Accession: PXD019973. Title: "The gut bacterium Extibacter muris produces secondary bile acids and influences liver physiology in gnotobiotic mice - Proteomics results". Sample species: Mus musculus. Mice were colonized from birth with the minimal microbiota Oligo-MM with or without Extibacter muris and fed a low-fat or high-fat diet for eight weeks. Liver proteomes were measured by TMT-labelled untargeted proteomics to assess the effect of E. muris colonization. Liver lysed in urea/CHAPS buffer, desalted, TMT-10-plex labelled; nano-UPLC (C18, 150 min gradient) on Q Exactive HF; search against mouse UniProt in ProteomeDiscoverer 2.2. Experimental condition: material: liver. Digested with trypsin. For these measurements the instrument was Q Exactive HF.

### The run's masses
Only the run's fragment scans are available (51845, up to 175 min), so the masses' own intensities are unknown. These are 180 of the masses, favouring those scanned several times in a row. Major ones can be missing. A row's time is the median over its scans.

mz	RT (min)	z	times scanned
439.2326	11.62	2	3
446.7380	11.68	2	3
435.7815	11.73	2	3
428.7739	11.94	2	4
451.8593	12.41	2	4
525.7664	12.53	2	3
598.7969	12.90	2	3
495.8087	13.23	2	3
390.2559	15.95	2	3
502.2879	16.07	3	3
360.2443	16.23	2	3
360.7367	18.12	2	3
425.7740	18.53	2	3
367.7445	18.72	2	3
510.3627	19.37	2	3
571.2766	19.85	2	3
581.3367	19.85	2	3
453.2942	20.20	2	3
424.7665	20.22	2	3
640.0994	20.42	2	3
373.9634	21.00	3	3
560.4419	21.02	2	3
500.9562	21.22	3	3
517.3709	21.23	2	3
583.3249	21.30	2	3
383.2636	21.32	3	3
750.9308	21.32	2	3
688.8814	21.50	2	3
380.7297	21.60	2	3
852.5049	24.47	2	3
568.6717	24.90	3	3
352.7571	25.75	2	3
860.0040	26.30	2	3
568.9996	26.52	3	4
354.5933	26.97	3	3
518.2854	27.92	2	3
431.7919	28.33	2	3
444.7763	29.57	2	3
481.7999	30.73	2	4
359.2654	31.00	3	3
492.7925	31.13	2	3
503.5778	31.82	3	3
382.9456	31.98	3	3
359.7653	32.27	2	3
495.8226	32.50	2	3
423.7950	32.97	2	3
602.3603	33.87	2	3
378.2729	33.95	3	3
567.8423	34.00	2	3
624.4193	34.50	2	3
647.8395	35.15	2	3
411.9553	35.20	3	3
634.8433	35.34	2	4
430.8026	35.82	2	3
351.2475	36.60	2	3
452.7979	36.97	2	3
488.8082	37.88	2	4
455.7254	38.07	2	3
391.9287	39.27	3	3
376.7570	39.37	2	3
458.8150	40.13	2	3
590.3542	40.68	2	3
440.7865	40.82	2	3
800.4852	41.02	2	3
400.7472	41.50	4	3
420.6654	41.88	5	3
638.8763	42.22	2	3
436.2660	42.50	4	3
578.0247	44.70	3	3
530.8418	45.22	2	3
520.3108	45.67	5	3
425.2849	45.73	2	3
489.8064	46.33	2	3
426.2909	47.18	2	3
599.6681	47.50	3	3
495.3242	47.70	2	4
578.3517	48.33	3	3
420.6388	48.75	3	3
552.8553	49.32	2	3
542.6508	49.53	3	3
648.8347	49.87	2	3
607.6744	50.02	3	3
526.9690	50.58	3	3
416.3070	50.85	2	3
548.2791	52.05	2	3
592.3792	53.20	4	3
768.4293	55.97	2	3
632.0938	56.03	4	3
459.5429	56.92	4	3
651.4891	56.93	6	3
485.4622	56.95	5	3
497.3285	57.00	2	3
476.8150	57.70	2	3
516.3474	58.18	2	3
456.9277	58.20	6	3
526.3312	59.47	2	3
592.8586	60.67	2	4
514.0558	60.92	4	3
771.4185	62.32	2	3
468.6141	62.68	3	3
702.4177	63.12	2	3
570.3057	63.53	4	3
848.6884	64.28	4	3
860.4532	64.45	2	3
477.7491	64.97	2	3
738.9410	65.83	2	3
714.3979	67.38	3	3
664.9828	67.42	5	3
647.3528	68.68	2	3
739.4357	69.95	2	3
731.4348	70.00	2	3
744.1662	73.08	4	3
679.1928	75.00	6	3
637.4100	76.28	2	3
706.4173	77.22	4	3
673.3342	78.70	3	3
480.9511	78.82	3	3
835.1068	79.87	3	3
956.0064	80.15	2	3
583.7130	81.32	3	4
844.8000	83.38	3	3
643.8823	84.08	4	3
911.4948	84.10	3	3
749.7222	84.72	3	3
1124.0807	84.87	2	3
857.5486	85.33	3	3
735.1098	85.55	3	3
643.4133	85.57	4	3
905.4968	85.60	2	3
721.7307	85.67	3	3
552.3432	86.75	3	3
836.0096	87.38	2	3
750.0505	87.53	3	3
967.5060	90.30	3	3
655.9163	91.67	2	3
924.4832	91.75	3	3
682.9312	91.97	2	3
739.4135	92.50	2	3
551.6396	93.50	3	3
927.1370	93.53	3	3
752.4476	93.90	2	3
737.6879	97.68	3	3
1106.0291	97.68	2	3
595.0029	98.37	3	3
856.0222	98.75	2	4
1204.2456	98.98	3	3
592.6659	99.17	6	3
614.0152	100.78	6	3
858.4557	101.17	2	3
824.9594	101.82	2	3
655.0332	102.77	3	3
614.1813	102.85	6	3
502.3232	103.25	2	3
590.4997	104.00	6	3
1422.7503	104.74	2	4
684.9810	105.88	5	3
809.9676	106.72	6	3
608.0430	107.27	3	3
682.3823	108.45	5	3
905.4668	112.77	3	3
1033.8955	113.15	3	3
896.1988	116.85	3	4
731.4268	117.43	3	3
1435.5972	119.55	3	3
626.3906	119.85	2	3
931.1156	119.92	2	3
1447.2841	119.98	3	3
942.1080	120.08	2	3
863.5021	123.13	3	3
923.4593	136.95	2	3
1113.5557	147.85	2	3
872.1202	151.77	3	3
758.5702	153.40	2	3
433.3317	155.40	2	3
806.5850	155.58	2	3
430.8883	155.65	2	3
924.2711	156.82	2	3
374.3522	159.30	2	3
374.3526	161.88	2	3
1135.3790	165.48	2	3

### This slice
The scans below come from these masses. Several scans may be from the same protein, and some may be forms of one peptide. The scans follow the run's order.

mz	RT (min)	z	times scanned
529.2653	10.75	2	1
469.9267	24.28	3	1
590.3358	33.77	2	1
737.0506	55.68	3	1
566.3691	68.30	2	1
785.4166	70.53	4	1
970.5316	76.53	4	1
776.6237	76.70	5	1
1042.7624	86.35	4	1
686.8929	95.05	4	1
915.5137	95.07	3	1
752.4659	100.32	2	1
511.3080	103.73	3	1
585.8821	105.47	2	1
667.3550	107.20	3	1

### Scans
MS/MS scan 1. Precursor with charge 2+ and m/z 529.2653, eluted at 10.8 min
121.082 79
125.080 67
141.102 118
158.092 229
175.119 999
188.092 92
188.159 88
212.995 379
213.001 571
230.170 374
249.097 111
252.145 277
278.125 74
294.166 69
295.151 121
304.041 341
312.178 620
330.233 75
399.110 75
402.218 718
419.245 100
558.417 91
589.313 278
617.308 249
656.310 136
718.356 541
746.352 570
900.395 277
Candidate peptides:
  (tmt)-GDQSEHR (prob. 0.98)
Protein: Glycine N-methyltransferase (Gnmt, Q9QXF8)
Explained peaks: 175.119 = y1 | 312.178 = y2 | 656.310 = y5 | 402.218 = b2 | 617.308 = b4 | 746.352 = b5 | 158.092 = y1-NH3 | 294.166 = y2-H2O | 295.151 = y2-NH3 | 589.313 = a4 | 718.356 = a5 | 230.170 = intact tag

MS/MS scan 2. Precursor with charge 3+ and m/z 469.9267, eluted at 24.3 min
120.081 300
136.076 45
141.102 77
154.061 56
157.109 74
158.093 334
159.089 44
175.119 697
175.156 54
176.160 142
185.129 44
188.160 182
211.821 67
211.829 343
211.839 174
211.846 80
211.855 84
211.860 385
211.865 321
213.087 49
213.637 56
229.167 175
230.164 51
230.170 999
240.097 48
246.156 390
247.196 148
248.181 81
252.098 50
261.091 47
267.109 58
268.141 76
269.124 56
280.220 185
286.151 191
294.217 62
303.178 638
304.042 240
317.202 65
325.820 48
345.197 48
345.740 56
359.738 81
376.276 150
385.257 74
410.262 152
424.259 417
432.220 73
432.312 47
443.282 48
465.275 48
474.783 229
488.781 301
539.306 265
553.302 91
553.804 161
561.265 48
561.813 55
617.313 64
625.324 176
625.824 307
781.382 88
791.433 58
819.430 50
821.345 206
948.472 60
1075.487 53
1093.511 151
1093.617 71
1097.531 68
Candidate peptides:
  (tmt)-K(tmt)MEEEQR (prob. 0.99)
Protein: Lysine-specific demethylase PHF2 (Phf2, Q9WTU0) (or a close relative)
Explained peaks: 175.119 = y1 | 303.178 = y2 | 432.220 = y3 | 561.265 = y4 | 821.345 = y6 | 294.217 = b1^2+ | 359.738 = b2^2+ | 424.259 = b3^2+ | 488.781 = b4^2+ | 553.302 = b5^2+ | 157.109 = y1-H2O | 158.093 = y1-NH3 | 286.151 = y2-NH3 | 230.170 = intact tag

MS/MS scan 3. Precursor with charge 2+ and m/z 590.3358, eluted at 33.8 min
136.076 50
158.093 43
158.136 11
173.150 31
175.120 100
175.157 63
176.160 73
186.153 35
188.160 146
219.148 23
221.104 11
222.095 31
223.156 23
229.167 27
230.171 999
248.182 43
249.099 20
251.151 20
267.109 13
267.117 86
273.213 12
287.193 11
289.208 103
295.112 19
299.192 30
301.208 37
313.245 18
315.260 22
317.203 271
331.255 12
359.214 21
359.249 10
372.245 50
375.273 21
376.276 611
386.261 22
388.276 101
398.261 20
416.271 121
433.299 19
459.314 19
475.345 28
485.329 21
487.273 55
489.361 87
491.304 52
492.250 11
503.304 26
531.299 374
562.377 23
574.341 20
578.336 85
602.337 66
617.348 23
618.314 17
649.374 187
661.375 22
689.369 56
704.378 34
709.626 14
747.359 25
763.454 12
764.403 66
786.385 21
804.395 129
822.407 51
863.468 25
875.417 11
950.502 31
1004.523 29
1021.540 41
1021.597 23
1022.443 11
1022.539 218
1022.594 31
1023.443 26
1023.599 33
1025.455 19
Candidate peptides:
  (tmt)-SVDASDK(tmt) (prob. 0.99)
Protein: Glycine N-methyltransferase (Gnmt, Q9QXF8)
Explained peaks: 376.276 = y1 | 491.304 = y2 | 578.336 = y3 | 649.374 = y4 | 764.403 = y5 | 863.468 = y6 | 317.203 = b1 | 416.271 = b2 | 531.299 = b3 | 602.337 = b4 | 689.369 = b5 | 804.395 = b6 | 359.249 = y1-NH3 | 398.261 = b2-H2O | 786.385 = b6-H2O | 289.208 = a1 | 388.276 = a2 | 503.304 = a3 | 574.341 = a4 | 661.375 = a5 | 230.171 = intact tag

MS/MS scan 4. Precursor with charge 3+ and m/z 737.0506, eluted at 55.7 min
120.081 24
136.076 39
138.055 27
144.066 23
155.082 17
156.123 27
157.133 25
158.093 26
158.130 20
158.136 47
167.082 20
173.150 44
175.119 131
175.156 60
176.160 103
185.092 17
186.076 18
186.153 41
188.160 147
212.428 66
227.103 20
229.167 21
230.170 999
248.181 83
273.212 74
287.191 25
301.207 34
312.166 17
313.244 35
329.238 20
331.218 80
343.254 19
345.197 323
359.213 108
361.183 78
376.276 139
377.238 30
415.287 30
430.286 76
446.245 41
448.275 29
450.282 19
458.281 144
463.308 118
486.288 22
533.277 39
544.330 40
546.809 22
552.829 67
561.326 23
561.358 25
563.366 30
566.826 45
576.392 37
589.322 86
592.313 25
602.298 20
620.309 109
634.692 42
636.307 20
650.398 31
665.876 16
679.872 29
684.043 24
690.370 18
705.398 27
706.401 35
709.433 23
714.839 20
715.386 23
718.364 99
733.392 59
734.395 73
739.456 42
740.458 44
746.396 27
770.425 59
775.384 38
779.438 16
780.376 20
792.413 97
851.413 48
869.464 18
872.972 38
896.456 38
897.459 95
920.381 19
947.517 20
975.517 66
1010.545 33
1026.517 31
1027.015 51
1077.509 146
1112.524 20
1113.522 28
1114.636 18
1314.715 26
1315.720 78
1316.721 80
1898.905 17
Candidate peptides:
  (tmt)-DLMEGK(tmt)PEAK(tmt)DEC(cam) (prob. 0.99)
Protein: Cytochrome c oxidase assembly protein COX19 (Cox19, Q8K0C8)
Explained peaks: 780.376 = y4 | 851.413 = y5 | 1077.509 = y7 | 746.396 = y9^2+ | 345.197 = b1 | 458.281 = b2 | 589.322 = b3 | 718.364 = b4 | 775.384 = b5 | 566.826 = b6^2+ | 679.872 = b8^2+ | 715.386 = b9^2+ | 1114.636 = b6-H2O | 430.286 = a2 | 561.326 = a3 | 690.370 = a4 | 230.170 = intact tag

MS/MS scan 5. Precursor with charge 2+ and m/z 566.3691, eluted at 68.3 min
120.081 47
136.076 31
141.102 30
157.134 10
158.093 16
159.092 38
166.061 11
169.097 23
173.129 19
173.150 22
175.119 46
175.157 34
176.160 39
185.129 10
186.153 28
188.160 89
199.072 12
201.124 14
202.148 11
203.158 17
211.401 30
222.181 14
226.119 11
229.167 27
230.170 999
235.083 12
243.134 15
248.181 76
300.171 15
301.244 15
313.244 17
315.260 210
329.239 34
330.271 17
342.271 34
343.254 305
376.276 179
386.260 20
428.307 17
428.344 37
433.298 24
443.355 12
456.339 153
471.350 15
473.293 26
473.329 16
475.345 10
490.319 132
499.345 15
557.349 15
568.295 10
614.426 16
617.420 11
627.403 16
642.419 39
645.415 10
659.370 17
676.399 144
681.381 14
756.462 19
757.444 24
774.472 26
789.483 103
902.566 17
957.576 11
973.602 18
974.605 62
Candidate peptides:
  K(tmt)IGGGNK(tmt) (prob. 0.40)
  (tmt)-KIGGGNK(tmt) (prob. 0.15)
  anything else (prob. 0.45)
Protein: Lysine-specific demethylase PHF2 (Phf2, Q9WTU0), if the peptide is right
Explained peaks under the best match: 376.276 = y1 | 490.319 = y2 | 774.472 = y6 | 471.350 = b2 | 642.419 = b5 | 756.462 = b6 | 473.293 = y2-NH3 | 757.444 = y6-NH3 | 330.271 = a1 | 443.355 = a2 | 230.170 = intact tag

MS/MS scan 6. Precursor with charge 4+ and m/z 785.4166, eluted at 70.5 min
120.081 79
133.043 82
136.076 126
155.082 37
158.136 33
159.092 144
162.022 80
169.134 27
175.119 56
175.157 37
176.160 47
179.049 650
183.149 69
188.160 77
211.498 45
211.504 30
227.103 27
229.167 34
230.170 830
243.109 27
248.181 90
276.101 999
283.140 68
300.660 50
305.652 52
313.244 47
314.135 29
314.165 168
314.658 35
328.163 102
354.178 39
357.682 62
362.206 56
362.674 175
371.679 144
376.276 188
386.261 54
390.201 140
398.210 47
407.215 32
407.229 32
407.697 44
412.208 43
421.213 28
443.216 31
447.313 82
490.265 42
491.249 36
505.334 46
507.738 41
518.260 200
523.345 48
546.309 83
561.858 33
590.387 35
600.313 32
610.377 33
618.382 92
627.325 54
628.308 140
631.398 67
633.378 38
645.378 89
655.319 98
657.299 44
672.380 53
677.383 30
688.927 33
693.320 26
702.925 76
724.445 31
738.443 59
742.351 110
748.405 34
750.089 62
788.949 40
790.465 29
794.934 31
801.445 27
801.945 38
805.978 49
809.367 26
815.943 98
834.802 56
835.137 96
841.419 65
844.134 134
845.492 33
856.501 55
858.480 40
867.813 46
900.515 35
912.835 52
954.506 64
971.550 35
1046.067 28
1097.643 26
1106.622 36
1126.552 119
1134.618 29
Candidate peptides:
  (tmt)-C(cam)QHSVLGDFK(tmt)PYK(tmt)PGQAYVPC(cam) (prob. 0.99)
Protein: Glycine N-methyltransferase (Gnmt, Q9QXF8)
Explained peaks: 179.049 = y1 | 276.101 = y2 | 390.201 = b1 | 518.260 = b2 | 655.319 = b3 | 328.163 = b3^2+ | 742.351 = b4 | 371.679 = b4^2+ | 841.419 = b5 | 421.213 = b5^2+ | 954.506 = b6 | 1126.552 = b8 | 815.943 = b10^2+ | 750.089 = b13^3+ | 801.445 = b15^3+ | 844.134 = b16^3+ | 867.813 = b17^3+ | 362.674 = b4-H2O^2+ | 412.208 = b5-H2O^2+ | 628.308 = b9-H2O^2+ | 362.206 = a1 | 490.265 = a2 | 627.325 = a3 | 155.082 = internal-PG | 283.140 = internal-PGQ | 354.178 = internal-PGQA | 505.334 = internal-FK(tmt) | 618.382 = internal-K(tmt)PY | 677.383 = internal-GDFK(tmt) | 900.515 = internal-PYK(tmt)PGQ | 120.081 = imm F | 133.043 = imm C(cam) | 136.076 = imm Y | 230.170 = intact tag

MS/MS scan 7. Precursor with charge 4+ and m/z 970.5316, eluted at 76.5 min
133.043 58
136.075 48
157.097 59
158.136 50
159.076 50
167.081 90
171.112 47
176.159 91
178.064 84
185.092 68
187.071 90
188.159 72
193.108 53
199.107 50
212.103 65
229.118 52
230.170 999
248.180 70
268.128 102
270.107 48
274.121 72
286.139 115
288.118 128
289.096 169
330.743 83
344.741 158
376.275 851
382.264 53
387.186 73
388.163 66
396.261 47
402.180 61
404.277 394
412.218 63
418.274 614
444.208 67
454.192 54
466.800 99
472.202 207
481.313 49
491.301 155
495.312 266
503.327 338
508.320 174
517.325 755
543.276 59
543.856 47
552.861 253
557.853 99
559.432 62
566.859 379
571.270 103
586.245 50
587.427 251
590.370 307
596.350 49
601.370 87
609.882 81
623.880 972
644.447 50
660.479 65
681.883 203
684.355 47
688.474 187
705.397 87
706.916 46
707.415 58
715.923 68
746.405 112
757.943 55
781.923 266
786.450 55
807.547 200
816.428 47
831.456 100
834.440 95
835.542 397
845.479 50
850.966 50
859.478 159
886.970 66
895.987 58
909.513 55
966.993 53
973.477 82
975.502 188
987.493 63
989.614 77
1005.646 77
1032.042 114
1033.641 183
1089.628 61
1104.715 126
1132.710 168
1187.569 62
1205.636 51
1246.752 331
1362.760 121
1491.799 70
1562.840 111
Candidate peptides:
  (tmt)-K(tmt)TFPTVNPSTGEVIC(cam)QVAEGNK(tmt)EDVDK(tmt) (prob. 0.99)
Protein: Aldehyde dehydrogenase, mitochondrial (Aldh2, P47738)
Explained peaks: 376.275 = y1 | 491.301 = y2 | 590.370 = y3 | 705.397 = y4 | 834.440 = y5 | 596.350 = y6^2+ | 1362.760 = y8 | 681.883 = y8^2+ | 1491.799 = y9 | 746.405 = y9^2+ | 1562.840 = y10 | 781.923 = y10^2+ | 831.456 = y11^2+ | 975.502 = y13^2+ | 1032.042 = y14^2+ | 587.427 = b1 | 688.474 = b2 | 344.741 = b2^2+ | 835.542 = b3 | 418.274 = b3^2+ | 466.800 = b4^2+ | 1033.641 = b5 | 517.325 = b5^2+ | 1132.710 = b6 | 566.859 = b6^2+ | 1246.752 = b7 | 623.880 = b7^2+ | 715.923 = b9^2+ | 859.478 = b12^2+ | 816.428 = y5-H2O | 886.970 = y12-NH3^2+ | 966.993 = y13-NH3^2+ | 508.320 = b5-H2O^2+ | 557.853 = b6-H2O^2+ | 706.916 = b9-H2O^2+ | 707.415 = b9-NH3^2+ | 786.450 = b11-NH3^2+ | 850.966 = b12-NH3^2+ | 559.432 = a1 | 660.479 = a2 | 807.547 = a3 | 1005.646 = a5 | 1104.715 = a6 | 157.097 = internal-PS-CO | 159.076 = internal-TG | 167.081 = internal-PS-H2O | 171.112 = internal-VA | 185.092 = internal-PS | 187.071 = internal-GE | 199.107 = internal-PT | 212.103 = internal-NP | 229.118 = internal-EV | 268.128 = internal-PST-H2O | 270.107 = internal-TGE-H2O | 274.121 = internal-IC(cam) | 286.139 = internal-PST | 288.118 = internal-TGE | 289.096 = internal-C(cam)Q | 387.186 = internal-TGEV | 388.163 = internal-C(cam)QV | 402.180 = internal-IC(cam)Q | 412.218 = internal-PTVN | 472.202 = internal-PSTGE | 571.270 = internal-PSTGEV | 133.043 = imm C(cam) | 230.170 = intact tag

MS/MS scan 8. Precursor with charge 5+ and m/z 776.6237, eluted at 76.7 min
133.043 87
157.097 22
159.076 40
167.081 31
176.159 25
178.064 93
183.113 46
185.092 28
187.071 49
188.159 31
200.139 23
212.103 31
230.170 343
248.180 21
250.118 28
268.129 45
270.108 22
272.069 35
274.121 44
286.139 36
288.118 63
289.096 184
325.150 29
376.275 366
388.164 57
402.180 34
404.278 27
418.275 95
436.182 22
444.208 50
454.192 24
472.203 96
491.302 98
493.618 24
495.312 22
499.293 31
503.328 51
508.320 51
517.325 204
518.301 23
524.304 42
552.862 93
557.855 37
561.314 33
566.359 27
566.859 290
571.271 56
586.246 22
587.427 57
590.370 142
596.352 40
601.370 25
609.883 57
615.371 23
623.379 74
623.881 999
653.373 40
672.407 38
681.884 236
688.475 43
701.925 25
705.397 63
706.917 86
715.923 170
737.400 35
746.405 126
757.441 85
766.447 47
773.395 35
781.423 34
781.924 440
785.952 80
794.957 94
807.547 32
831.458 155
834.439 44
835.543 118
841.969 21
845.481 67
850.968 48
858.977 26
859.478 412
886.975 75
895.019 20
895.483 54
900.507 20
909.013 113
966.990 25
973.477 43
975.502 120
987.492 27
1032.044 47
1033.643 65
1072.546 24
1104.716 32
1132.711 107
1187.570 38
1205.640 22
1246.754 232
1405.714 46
Same neutral mass as scan 7, in a different charge state and at about the same time. Recurring here: that scan's y5, y6^2+, y8^2+, y9^2+, y10^2+, y11^2+, y13^2+ and y14^2+.
Candidate peptides:
  (tmt)-K(tmt)TFPTVNPSTGEVIC(cam)QVAEGNK(tmt)EDVDK(tmt) (prob. 0.99)
Protein: Aldehyde dehydrogenase, mitochondrial (Aldh2, P47738)
Explained peaks: 376.275 = y1 | 491.302 = y2 | 590.370 = y3 | 705.397 = y4 | 834.439 = y5 | 596.352 = y6^2+ | 653.373 = y7^2+ | 681.884 = y8^2+ | 746.405 = y9^2+ | 781.924 = y10^2+ | 831.458 = y11^2+ | 895.483 = y12^2+ | 975.502 = y13^2+ | 1032.044 = y14^2+ | 587.427 = b1 | 688.475 = b2 | 835.543 = b3 | 418.275 = b3^2+ | 1033.643 = b5 | 517.325 = b5^2+ | 1132.711 = b6 | 566.859 = b6^2+ | 1246.754 = b7 | 623.881 = b7^2+ | 672.407 = b8^2+ | 715.923 = b9^2+ | 766.447 = b10^2+ | 794.957 = b11^2+ | 859.478 = b12^2+ | 909.013 = b13^2+ | 737.400 = y9-H2O^2+ | 886.975 = y12-NH3^2+ | 966.990 = y13-NH3^2+ | 508.320 = b5-H2O^2+ | 557.855 = b6-H2O^2+ | 615.371 = b7-NH3^2+ | 706.917 = b9-H2O^2+ | 757.441 = b10-H2O^2+ | 785.952 = b11-H2O^2+ | 850.968 = b12-NH3^2+ | 900.507 = b13-NH3^2+ | 807.547 = a3 | 1104.716 = a6 | 157.097 = internal-PS-CO | 159.076 = internal-TG | 167.081 = internal-PS-H2O | 185.092 = internal-PS | 187.071 = internal-GE | 212.103 = internal-NP | 268.129 = internal-PST-H2O | 270.108 = internal-TGE-H2O | 274.121 = internal-IC(cam) | 286.139 = internal-PST | 288.118 = internal-TGE | 289.096 = internal-C(cam)Q | 388.164 = internal-C(cam)QV | 402.180 = internal-IC(cam)Q | 472.203 = internal-PSTGE | 571.271 = internal-PSTGEV | 133.043 = imm C(cam) | 230.170 = intact tag

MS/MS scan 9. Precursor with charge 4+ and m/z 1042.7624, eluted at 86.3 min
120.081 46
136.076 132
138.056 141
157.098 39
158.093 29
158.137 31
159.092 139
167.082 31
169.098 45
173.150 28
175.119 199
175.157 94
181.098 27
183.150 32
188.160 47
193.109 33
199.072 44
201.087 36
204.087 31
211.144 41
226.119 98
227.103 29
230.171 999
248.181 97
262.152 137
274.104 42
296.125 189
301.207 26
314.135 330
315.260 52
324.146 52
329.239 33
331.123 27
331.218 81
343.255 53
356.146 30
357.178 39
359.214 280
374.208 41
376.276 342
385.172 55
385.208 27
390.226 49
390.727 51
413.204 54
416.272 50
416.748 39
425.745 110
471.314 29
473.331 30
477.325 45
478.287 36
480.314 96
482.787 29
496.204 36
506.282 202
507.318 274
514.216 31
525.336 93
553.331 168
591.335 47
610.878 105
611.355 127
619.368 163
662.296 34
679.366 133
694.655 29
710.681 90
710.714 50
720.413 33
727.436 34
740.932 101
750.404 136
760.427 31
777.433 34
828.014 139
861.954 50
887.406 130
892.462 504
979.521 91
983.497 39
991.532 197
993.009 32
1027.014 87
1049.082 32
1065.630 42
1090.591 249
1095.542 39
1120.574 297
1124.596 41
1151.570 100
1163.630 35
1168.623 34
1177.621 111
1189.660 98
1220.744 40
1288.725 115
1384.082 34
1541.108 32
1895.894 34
Candidate peptides:
  (tmt)-EFITGDVEPTDAESAWHSENEEEDK(tmt)LAGDMK(tmt) with an M+1 precursor (prob. 0.90)
Protein: Nucleosome assembly protein 1-like 4 (Nap1l4, Q78ZA7)
Explained peaks: 376.276 = y1 | 507.318 = y2 | 679.366 = y4 | 750.404 = y5 | 1220.744 = y7 | 610.878 = y7^2+ | 861.954 = y11^2+ | 983.497 = y13^2+ | 1027.014 = y14^2+ | 1095.542 = y15^2+ | 359.214 = b1 | 506.282 = b2 | 619.368 = b3 | 720.413 = b4 | 777.433 = b5 | 892.462 = b6 | 991.532 = b7 | 1120.574 = b8 | 1895.894 = y30-H2O^2+ | 331.218 = a1 | 478.287 = a2 | 274.104 = internal-TGD | 296.125 = internal-PTD-H2O | 314.135 = internal-PTD | 331.123 = internal-SEN | 357.178 = internal-LAGD | 385.172 = internal-PTDA | 514.216 = internal-PTDAE | 120.081 = imm F | 159.092 = imm W | 230.171 = intact tag

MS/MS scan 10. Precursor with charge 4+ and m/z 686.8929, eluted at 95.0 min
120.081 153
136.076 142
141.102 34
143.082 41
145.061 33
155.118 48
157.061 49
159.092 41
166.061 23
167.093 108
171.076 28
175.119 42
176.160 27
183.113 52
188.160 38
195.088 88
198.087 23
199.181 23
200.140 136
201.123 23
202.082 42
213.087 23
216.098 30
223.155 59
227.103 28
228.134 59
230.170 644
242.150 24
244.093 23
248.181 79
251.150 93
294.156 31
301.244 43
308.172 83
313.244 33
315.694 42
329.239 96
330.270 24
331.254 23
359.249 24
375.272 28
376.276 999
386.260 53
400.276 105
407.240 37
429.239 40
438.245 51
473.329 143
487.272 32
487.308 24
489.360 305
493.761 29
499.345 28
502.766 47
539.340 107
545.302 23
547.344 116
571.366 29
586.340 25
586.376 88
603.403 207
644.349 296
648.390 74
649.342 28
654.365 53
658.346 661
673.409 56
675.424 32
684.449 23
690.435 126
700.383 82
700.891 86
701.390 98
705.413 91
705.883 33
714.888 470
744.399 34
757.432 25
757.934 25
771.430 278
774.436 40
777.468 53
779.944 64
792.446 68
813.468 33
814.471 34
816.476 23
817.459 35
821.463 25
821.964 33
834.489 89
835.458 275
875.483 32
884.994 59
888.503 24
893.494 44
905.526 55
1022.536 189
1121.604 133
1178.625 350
Candidate peptides:
  (tmt)-VAFTGSTEVGHLIQVAAGSSNLK(tmt) (prob. 0.90)
Protein: Aldehyde dehydrogenase, mitochondrial (Aldh2, P47738)
Explained peaks: 376.276 = y1 | 489.360 = y2 | 603.403 = y3 | 690.435 = y4 | 777.468 = y5 | 834.489 = y6 | 905.526 = y7 | 329.239 = b1 | 400.276 = b2 | 547.344 = b3 | 648.390 = b4 | 705.413 = b5 | 792.446 = b6 | 893.494 = b7 | 1022.536 = b8 | 1121.604 = b9 | 1178.625 = b10 | 658.346 = b11^2+ | 714.888 = b12^2+ | 771.430 = b13^2+ | 835.458 = b14^2+ | 884.994 = b15^2+ | 359.249 = y1-NH3 | 586.376 = y3-NH3 | 673.409 = y4-NH3 | 816.476 = y6-H2O | 817.459 = y6-NH3 | 888.503 = y7-NH3 | 774.436 = b6-H2O | 875.483 = b7-H2O | 649.342 = b11-H2O^2+ | 705.883 = b12-H2O^2+ | 301.244 = a1 | 143.082 = internal-AA | 145.061 = internal-GS | 167.093 = internal-GH-CO | 195.088 = internal-GH | 198.087 = internal-AGS-H2O | 200.140 = internal-QV-CO | 202.082 = internal-SN | 216.098 = internal-AGS | 223.155 = internal-HL-CO | 228.134 = internal-QV | 242.150 = internal-IQ | 251.150 = internal-HL | 294.156 = internal-VGH | 308.172 = internal-GHL | 407.240 = internal-VGHL | 120.081 = imm F | 230.170 = intact tag

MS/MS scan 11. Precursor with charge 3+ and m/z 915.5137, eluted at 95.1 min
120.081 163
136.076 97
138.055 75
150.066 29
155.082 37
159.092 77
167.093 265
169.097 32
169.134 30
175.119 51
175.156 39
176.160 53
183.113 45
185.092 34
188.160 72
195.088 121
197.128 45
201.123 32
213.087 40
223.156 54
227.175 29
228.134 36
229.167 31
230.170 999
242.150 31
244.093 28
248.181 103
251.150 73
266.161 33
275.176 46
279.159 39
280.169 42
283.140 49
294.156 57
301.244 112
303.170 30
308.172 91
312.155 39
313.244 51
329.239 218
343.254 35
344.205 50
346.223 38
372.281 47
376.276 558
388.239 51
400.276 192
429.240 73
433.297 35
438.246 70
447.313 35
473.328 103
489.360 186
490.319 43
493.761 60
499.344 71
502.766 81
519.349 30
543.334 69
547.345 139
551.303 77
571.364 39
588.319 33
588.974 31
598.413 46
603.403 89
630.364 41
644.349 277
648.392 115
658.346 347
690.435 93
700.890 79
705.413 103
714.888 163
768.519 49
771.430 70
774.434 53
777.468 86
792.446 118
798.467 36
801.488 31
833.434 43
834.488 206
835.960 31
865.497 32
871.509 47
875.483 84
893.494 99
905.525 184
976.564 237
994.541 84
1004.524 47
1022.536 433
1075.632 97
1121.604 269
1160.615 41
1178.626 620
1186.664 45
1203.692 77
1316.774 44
The same neutral mass as scan 10, in a different charge state and at about the same time. The peaks in common include that scan's b13^2+, y1, y2, y3, y4, y5, y6 and y7.
Candidate peptides:
  (tmt)-VAFTGSTEVGHLIQVAAGSSNLK(tmt) (prob. 0.99)
Protein: Aldehyde dehydrogenase, mitochondrial (Aldh2, P47738)
Explained peaks: 376.276 = y1 | 489.360 = y2 | 603.403 = y3 | 690.435 = y4 | 777.468 = y5 | 834.488 = y6 | 905.525 = y7 | 976.564 = y8 | 1075.632 = y9 | 1203.692 = y10 | 1316.774 = y11 | 329.239 = b1 | 400.276 = b2 | 547.345 = b3 | 648.392 = b4 | 705.413 = b5 | 792.446 = b6 | 893.494 = b7 | 1022.536 = b8 | 1121.604 = b9 | 1178.626 = b10 | 658.346 = b11^2+ | 714.888 = b12^2+ | 771.430 = b13^2+ | 1186.664 = y10-NH3 | 774.434 = b6-H2O | 875.483 = b7-H2O | 1004.524 = b8-H2O | 1160.615 = b10-H2O | 301.244 = a1 | 372.281 = a2 | 519.349 = a3 | 865.497 = a7 | 994.541 = a8 | 167.093 = internal-GH-CO | 195.088 = internal-GH | 223.156 = internal-HL-CO | 227.175 = internal-LI | 228.134 = internal-QV | 242.150 = internal-IQ | 251.150 = internal-HL | 294.156 = internal-VGH | 308.172 = internal-GHL | 120.081 = imm F | 230.170 = intact tag

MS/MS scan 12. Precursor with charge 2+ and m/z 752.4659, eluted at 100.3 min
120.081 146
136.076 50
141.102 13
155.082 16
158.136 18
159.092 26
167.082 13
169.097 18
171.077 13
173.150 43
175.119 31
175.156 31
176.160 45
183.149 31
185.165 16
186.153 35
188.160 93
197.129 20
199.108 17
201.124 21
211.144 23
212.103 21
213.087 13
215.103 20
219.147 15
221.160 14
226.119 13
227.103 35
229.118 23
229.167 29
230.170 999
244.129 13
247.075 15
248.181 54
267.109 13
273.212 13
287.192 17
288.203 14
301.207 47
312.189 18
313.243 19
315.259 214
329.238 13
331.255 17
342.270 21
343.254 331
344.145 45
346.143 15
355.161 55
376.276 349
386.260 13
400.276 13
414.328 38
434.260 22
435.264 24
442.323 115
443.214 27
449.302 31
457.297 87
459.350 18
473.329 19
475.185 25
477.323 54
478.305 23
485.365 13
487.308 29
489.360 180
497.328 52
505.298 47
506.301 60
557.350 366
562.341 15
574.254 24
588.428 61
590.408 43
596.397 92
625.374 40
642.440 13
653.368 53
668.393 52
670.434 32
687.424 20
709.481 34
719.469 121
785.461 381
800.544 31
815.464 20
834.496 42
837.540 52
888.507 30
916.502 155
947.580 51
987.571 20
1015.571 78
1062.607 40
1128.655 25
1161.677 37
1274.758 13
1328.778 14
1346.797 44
Candidate peptides:
  (tmt)-LVDLDMVLK(tmt) (prob. 0.99)
Protein: Aldehyde dehydrogenase, mitochondrial (Aldh2, P47738)
Explained peaks: 376.276 = y1 | 489.360 = y2 | 588.428 = y3 | 719.469 = y4 | 834.496 = y5 | 947.580 = y6 | 1062.607 = y7 | 1161.677 = y8 | 343.254 = b1 | 442.323 = b2 | 557.350 = b3 | 670.434 = b4 | 785.461 = b5 | 916.502 = b6 | 1015.571 = b7 | 1128.655 = b8 | 315.259 = a1 | 414.328 = a2 | 642.440 = a4 | 888.507 = a6 | 987.571 = a7 | 201.124 = internal-DL-CO | 215.103 = internal-VD | 229.118 = internal-DL | 247.075 = internal-DM | 344.145 = internal-DLD | 346.143 = internal-DMV | 443.214 = internal-VDLD | 475.185 = internal-DLDM | 230.170 = intact tag

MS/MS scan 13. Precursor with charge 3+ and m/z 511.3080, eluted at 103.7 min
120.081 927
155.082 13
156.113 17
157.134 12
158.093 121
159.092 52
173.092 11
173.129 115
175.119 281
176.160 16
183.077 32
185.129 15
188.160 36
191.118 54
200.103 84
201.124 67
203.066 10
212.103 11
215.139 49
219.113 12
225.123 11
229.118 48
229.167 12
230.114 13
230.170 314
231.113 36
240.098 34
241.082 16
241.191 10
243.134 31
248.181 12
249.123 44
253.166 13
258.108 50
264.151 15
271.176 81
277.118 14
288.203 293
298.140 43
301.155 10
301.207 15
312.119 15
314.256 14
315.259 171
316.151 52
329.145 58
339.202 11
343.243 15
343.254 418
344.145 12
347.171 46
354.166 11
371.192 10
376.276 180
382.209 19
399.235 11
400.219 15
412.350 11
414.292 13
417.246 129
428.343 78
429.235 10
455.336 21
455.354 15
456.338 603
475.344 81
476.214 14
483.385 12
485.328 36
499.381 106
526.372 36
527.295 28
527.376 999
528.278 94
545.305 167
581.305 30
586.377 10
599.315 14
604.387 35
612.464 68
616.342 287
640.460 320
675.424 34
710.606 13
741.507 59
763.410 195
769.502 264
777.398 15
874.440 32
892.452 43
Candidate peptides:
  (tmt)-LLALEFAQELR (prob. 0.99)
Protein: Urocanate hydratase (Uroc1, Q8VC12)
Explained peaks: 175.119 = y1 | 288.203 = y2 | 417.246 = y3 | 545.305 = y4 | 616.342 = y5 | 763.410 = y6 | 382.209 = y6^2+ | 892.452 = y7 | 343.254 = b1 | 456.338 = b2 | 527.376 = b3 | 640.460 = b4 | 769.502 = b5 | 158.093 = y1-NH3 | 271.176 = y2-NH3 | 399.235 = y3-H2O | 400.219 = y3-NH3 | 527.295 = y4-H2O | 528.278 = y4-NH3 | 264.151 = y4-H2O^2+ | 599.315 = y5-NH3 | 874.440 = y7-H2O | 315.259 = a1 | 428.343 = a2 | 499.381 = a3 | 612.464 = a4 | 741.507 = a5 | 157.134 = internal-LA-CO | 185.129 = internal-LA | 191.118 = internal-FA-CO | 200.103 = internal-AQ | 215.139 = internal-LE-CO | 219.113 = internal-FA | 225.123 = internal-LE-H2O | 230.114 = internal-QE-CO | 240.098 = internal-QE-H2O | 243.134 = internal-LE | 249.123 = internal-EF-CO | 258.108 = internal-QE | 277.118 = internal-EF | 329.145 = internal-AQE | 347.171 = internal-FAQ | 371.192 = internal-QEL | 476.214 = internal-EFAQ | 120.081 = imm F | 230.170 = intact tag

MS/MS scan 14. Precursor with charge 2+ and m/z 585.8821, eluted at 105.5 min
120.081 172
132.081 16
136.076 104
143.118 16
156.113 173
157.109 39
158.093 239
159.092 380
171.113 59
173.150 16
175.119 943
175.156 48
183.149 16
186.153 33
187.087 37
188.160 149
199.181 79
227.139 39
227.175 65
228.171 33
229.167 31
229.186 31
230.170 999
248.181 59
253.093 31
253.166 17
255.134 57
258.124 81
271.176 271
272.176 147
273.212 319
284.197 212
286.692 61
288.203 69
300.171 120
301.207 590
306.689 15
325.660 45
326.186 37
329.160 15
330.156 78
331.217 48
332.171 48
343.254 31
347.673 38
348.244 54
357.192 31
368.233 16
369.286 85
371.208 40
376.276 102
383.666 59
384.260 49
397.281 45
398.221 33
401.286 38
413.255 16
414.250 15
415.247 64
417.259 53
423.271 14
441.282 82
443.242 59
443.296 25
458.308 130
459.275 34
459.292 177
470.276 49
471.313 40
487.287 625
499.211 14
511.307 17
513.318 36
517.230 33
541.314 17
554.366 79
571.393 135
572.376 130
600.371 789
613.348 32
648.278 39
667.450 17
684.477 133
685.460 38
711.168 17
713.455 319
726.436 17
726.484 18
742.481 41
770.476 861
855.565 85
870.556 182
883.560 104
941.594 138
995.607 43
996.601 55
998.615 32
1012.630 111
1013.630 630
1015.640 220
Candidate peptides:
  (tmt)-AWLLGLLR (prob. 0.99)
Protein: Glycine N-methyltransferase (Gnmt, Q9QXF8)
Explained peaks: 175.119 = y1 | 288.203 = y2 | 401.286 = y3 | 458.308 = y4 | 571.393 = y5 | 684.477 = y6 | 870.556 = y7 | 301.207 = b1 | 487.287 = b2 | 600.371 = b3 | 713.455 = b4 | 770.476 = b5 | 883.560 = b6 | 157.109 = y1-H2O | 158.093 = y1-NH3 | 271.176 = y2-NH3 | 384.260 = y3-NH3 | 441.282 = y4-NH3 | 554.366 = y5-NH3 | 667.450 = y6-NH3 | 273.212 = a1 | 459.292 = a2 | 572.376 = a3 | 685.460 = a4 | 742.481 = a5 | 855.565 = a6 | 143.118 = internal-LG-CO | 171.113 = internal-LG | 199.181 = internal-LL-CO | 227.175 = internal-LL | 272.176 = internal-WL-CO | 284.197 = internal-LLG | 300.171 = internal-WL | 397.281 = internal-LLGL | 413.255 = internal-WLL | 470.276 = internal-WLLG | 159.092 = imm W | 230.170 = intact tag

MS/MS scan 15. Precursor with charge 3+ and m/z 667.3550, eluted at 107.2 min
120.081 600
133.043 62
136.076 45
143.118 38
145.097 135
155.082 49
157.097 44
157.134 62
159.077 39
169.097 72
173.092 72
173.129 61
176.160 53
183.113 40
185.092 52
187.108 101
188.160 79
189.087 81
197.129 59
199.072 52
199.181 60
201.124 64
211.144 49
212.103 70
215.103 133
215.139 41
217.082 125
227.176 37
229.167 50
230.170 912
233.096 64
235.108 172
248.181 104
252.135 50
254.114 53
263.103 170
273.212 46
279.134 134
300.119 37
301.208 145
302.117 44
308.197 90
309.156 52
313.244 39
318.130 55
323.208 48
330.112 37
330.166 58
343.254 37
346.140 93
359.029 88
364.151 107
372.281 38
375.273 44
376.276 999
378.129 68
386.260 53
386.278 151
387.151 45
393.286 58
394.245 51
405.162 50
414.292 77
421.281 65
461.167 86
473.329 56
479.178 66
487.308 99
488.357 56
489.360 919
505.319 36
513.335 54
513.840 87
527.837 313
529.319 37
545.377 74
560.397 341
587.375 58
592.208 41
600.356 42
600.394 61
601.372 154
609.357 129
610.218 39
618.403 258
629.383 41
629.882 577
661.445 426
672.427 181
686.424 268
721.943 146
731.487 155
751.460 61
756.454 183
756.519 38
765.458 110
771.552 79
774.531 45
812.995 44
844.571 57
Candidate peptides:
  VDFDTMSTTDLLTALK(tmt) (prob. 0.90)
Protein: UDP-glucuronosyltransferase (Ugt2b1, Q8R084)
Explained peaks: 376.276 = y1 | 489.360 = y2 | 560.397 = y3 | 661.445 = y4 | 774.531 = y5 | 215.103 = b2 | 756.519 = y5-H2O | 187.108 = a2 | 300.119 = internal-TTD-H2O | 318.130 = internal-TTD | 330.166 = internal-TDL | 346.140 = internal-FDT-H2O | 364.151 = internal-FDT | 378.129 = internal-DFD | 405.162 = internal-STTD | 479.178 = internal-DFDT | 120.081 = imm F | 230.170 = intact tag

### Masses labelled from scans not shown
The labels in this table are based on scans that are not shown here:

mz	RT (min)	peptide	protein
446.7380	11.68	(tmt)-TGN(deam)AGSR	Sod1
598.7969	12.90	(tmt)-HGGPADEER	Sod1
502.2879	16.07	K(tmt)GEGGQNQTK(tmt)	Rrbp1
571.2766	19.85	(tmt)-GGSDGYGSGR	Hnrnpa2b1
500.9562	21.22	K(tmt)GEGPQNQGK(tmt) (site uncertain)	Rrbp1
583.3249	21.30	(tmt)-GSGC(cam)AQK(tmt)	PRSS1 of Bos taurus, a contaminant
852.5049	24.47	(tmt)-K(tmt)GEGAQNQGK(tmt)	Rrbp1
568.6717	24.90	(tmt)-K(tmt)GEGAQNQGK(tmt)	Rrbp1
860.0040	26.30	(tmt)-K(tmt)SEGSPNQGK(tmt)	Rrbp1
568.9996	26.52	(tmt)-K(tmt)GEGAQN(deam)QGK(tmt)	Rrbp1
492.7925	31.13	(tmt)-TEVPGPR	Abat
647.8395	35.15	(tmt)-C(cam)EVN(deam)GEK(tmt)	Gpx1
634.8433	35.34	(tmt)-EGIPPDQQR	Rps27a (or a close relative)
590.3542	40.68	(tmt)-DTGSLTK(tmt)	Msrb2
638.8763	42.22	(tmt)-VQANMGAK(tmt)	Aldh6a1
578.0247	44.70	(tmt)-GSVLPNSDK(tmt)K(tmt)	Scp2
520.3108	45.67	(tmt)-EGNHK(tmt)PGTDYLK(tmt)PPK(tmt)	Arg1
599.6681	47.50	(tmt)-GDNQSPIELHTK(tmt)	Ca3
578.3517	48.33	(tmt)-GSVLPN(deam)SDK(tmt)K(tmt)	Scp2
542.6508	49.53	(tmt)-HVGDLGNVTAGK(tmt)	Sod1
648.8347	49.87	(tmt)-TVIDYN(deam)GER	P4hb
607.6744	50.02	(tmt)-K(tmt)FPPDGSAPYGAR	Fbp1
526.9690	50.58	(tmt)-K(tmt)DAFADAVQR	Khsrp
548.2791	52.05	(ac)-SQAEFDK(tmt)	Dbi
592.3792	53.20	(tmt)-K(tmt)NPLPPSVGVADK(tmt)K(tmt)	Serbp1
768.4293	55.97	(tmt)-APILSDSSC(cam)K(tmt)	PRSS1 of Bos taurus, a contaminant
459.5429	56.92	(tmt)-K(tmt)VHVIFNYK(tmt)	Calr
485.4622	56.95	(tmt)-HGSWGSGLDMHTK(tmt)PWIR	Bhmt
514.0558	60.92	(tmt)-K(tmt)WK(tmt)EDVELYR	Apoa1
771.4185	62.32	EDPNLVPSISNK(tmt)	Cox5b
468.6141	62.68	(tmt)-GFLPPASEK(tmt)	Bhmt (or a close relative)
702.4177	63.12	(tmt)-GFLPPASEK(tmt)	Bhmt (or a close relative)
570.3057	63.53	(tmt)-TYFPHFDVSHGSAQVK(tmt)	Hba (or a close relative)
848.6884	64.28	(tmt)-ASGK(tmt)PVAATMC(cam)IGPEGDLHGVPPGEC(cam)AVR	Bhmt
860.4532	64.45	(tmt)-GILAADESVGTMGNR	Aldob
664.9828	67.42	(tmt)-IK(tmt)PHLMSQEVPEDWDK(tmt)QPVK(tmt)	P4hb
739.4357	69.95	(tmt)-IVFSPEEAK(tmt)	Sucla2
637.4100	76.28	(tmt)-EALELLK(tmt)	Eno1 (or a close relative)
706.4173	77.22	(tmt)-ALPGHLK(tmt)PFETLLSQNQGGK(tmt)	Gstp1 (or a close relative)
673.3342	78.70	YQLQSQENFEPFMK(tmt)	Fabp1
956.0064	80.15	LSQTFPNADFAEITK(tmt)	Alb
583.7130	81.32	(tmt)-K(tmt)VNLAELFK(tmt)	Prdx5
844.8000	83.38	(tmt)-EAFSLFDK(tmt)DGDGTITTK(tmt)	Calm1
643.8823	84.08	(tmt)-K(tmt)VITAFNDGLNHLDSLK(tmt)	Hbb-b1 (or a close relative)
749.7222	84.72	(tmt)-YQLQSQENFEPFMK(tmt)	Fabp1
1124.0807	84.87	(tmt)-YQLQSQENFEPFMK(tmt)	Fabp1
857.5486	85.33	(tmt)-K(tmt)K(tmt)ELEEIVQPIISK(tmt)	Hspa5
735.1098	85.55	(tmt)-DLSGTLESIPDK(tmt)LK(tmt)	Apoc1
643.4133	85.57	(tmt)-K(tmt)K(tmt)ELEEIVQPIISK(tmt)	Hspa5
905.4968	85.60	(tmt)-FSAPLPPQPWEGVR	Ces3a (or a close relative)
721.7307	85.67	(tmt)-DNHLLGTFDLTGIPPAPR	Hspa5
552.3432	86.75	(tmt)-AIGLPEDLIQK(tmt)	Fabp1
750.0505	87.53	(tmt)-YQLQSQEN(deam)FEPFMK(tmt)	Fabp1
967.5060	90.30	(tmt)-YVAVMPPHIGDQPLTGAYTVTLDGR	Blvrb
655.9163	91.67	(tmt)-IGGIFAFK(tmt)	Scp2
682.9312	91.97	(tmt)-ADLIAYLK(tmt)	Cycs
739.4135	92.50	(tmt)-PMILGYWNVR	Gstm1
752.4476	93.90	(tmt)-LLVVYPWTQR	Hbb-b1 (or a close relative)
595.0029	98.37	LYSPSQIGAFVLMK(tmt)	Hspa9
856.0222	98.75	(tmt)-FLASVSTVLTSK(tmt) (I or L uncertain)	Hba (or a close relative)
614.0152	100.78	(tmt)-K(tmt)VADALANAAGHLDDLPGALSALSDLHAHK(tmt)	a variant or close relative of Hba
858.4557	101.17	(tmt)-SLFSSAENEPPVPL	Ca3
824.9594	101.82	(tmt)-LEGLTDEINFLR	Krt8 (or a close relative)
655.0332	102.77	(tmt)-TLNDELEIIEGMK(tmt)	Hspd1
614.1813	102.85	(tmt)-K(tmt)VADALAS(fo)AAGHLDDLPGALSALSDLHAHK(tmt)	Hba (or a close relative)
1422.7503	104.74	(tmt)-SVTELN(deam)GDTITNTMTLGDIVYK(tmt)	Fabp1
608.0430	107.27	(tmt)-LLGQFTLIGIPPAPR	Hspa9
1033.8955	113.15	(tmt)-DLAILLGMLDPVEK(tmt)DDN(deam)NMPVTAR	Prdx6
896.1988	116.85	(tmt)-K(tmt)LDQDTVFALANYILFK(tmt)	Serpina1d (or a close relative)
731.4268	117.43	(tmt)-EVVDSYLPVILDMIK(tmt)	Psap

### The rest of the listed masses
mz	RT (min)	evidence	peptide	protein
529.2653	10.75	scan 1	(tmt)-GDQSEHR	Gnmt
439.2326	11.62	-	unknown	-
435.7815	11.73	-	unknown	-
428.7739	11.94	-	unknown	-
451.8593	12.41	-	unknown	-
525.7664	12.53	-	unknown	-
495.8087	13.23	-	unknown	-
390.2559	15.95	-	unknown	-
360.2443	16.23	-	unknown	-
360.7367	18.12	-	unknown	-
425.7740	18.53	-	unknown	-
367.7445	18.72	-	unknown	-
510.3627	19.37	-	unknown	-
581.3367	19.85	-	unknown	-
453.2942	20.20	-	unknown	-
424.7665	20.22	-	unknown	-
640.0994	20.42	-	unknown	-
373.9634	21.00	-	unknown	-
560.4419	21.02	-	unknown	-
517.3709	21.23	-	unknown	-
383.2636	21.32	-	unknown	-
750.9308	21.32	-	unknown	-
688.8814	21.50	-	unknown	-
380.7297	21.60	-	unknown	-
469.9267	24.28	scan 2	(tmt)-K(tmt)MEEEQR	Phf2 (or a close relative)
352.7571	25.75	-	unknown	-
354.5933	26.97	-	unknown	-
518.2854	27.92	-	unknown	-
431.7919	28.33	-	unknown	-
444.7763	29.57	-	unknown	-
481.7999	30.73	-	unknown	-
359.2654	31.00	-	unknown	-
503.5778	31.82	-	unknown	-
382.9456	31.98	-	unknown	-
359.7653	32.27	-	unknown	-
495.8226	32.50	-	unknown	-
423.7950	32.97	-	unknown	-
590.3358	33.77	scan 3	(tmt)-SVDASDK(tmt)	Gnmt
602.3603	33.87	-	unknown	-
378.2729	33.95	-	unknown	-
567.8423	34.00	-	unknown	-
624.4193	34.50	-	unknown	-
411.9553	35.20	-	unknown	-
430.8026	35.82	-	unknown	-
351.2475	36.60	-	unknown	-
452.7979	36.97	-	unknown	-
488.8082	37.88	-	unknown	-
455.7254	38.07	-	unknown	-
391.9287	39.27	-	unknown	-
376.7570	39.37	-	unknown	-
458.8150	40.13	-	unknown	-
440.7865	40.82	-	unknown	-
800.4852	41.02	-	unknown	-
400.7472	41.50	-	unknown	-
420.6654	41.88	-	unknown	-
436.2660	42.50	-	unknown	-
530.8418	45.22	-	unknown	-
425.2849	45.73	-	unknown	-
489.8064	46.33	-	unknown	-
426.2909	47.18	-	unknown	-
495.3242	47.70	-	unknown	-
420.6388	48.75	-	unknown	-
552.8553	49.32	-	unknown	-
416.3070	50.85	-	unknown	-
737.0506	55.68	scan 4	(tmt)-DLMEGK(tmt)PEAK(tmt)DEC(cam)	Cox19
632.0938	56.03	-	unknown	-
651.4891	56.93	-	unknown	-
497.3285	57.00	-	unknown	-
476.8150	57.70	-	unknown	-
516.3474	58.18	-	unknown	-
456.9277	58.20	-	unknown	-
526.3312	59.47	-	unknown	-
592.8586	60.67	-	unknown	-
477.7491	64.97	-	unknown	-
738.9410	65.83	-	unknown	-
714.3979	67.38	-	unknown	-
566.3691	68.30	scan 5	K(tmt)IGGGNK(tmt) (only a guess)	Phf2, if the peptide is right
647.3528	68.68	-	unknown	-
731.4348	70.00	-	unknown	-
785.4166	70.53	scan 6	(tmt)-C(cam)QHSVLGDFK(tmt)PYK(tmt)PGQAYVPC(cam)	Gnmt
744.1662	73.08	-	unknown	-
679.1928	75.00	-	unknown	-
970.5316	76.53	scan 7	(tmt)-K(tmt)TFPTVNPSTGEVIC(cam)QVAEGNK(tmt)EDVDK(tmt)	Aldh2
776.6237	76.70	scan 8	(tmt)-K(tmt)TFPTVNPSTGEVIC(cam)QVAEGNK(tmt)EDVDK(tmt)	Aldh2
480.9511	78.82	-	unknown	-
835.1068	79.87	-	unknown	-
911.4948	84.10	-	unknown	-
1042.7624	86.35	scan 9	(tmt)-EFITGDVEPTDAESAWHSENEEEDK(tmt)LAGDMK(tmt) with an M+1 precursor	Nap1l4
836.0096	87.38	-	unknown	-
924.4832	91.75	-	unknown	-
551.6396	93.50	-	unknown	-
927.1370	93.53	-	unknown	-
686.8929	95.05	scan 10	(tmt)-VAFTGSTEVGHLIQVAAGSSNLK(tmt)	Aldh2
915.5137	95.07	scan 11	(tmt)-VAFTGSTEVGHLIQVAAGSSNLK(tmt)	Aldh2
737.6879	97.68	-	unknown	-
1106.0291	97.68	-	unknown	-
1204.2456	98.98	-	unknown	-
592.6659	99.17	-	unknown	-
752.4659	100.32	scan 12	(tmt)-LVDLDMVLK(tmt)	Aldh2
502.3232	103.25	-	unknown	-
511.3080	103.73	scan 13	(tmt)-LLALEFAQELR	Uroc1
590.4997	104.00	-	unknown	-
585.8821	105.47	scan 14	(tmt)-AWLLGLLR	Gnmt
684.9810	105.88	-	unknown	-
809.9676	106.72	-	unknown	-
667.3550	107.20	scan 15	VDFDTMSTTDLLTALK(tmt)	Ugt2b1
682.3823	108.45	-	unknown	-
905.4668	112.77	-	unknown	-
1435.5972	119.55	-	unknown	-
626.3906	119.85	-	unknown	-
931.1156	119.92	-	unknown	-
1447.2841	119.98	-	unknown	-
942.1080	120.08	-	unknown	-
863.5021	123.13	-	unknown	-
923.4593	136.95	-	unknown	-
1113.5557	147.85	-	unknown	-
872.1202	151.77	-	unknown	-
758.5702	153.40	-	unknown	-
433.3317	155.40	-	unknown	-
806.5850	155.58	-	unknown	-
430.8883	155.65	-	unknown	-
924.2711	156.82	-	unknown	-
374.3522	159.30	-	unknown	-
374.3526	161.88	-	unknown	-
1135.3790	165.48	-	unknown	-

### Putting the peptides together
- Scans 1, 3, 6 and 14: 4 peptides of Glycine N-methyltransferase (Gnmt, Q9QXF8). These scans cover residues 47-54, 84-90, 149-155 and 263-283 of its 293 residues.
- Scans 7, 8, 10, 11 and 12: 3 peptides of Aldehyde dehydrogenase, mitochondrial (Aldh2, P47738). These scans cover residues 54-80, 138-146 and 260-282 of its 519 residues.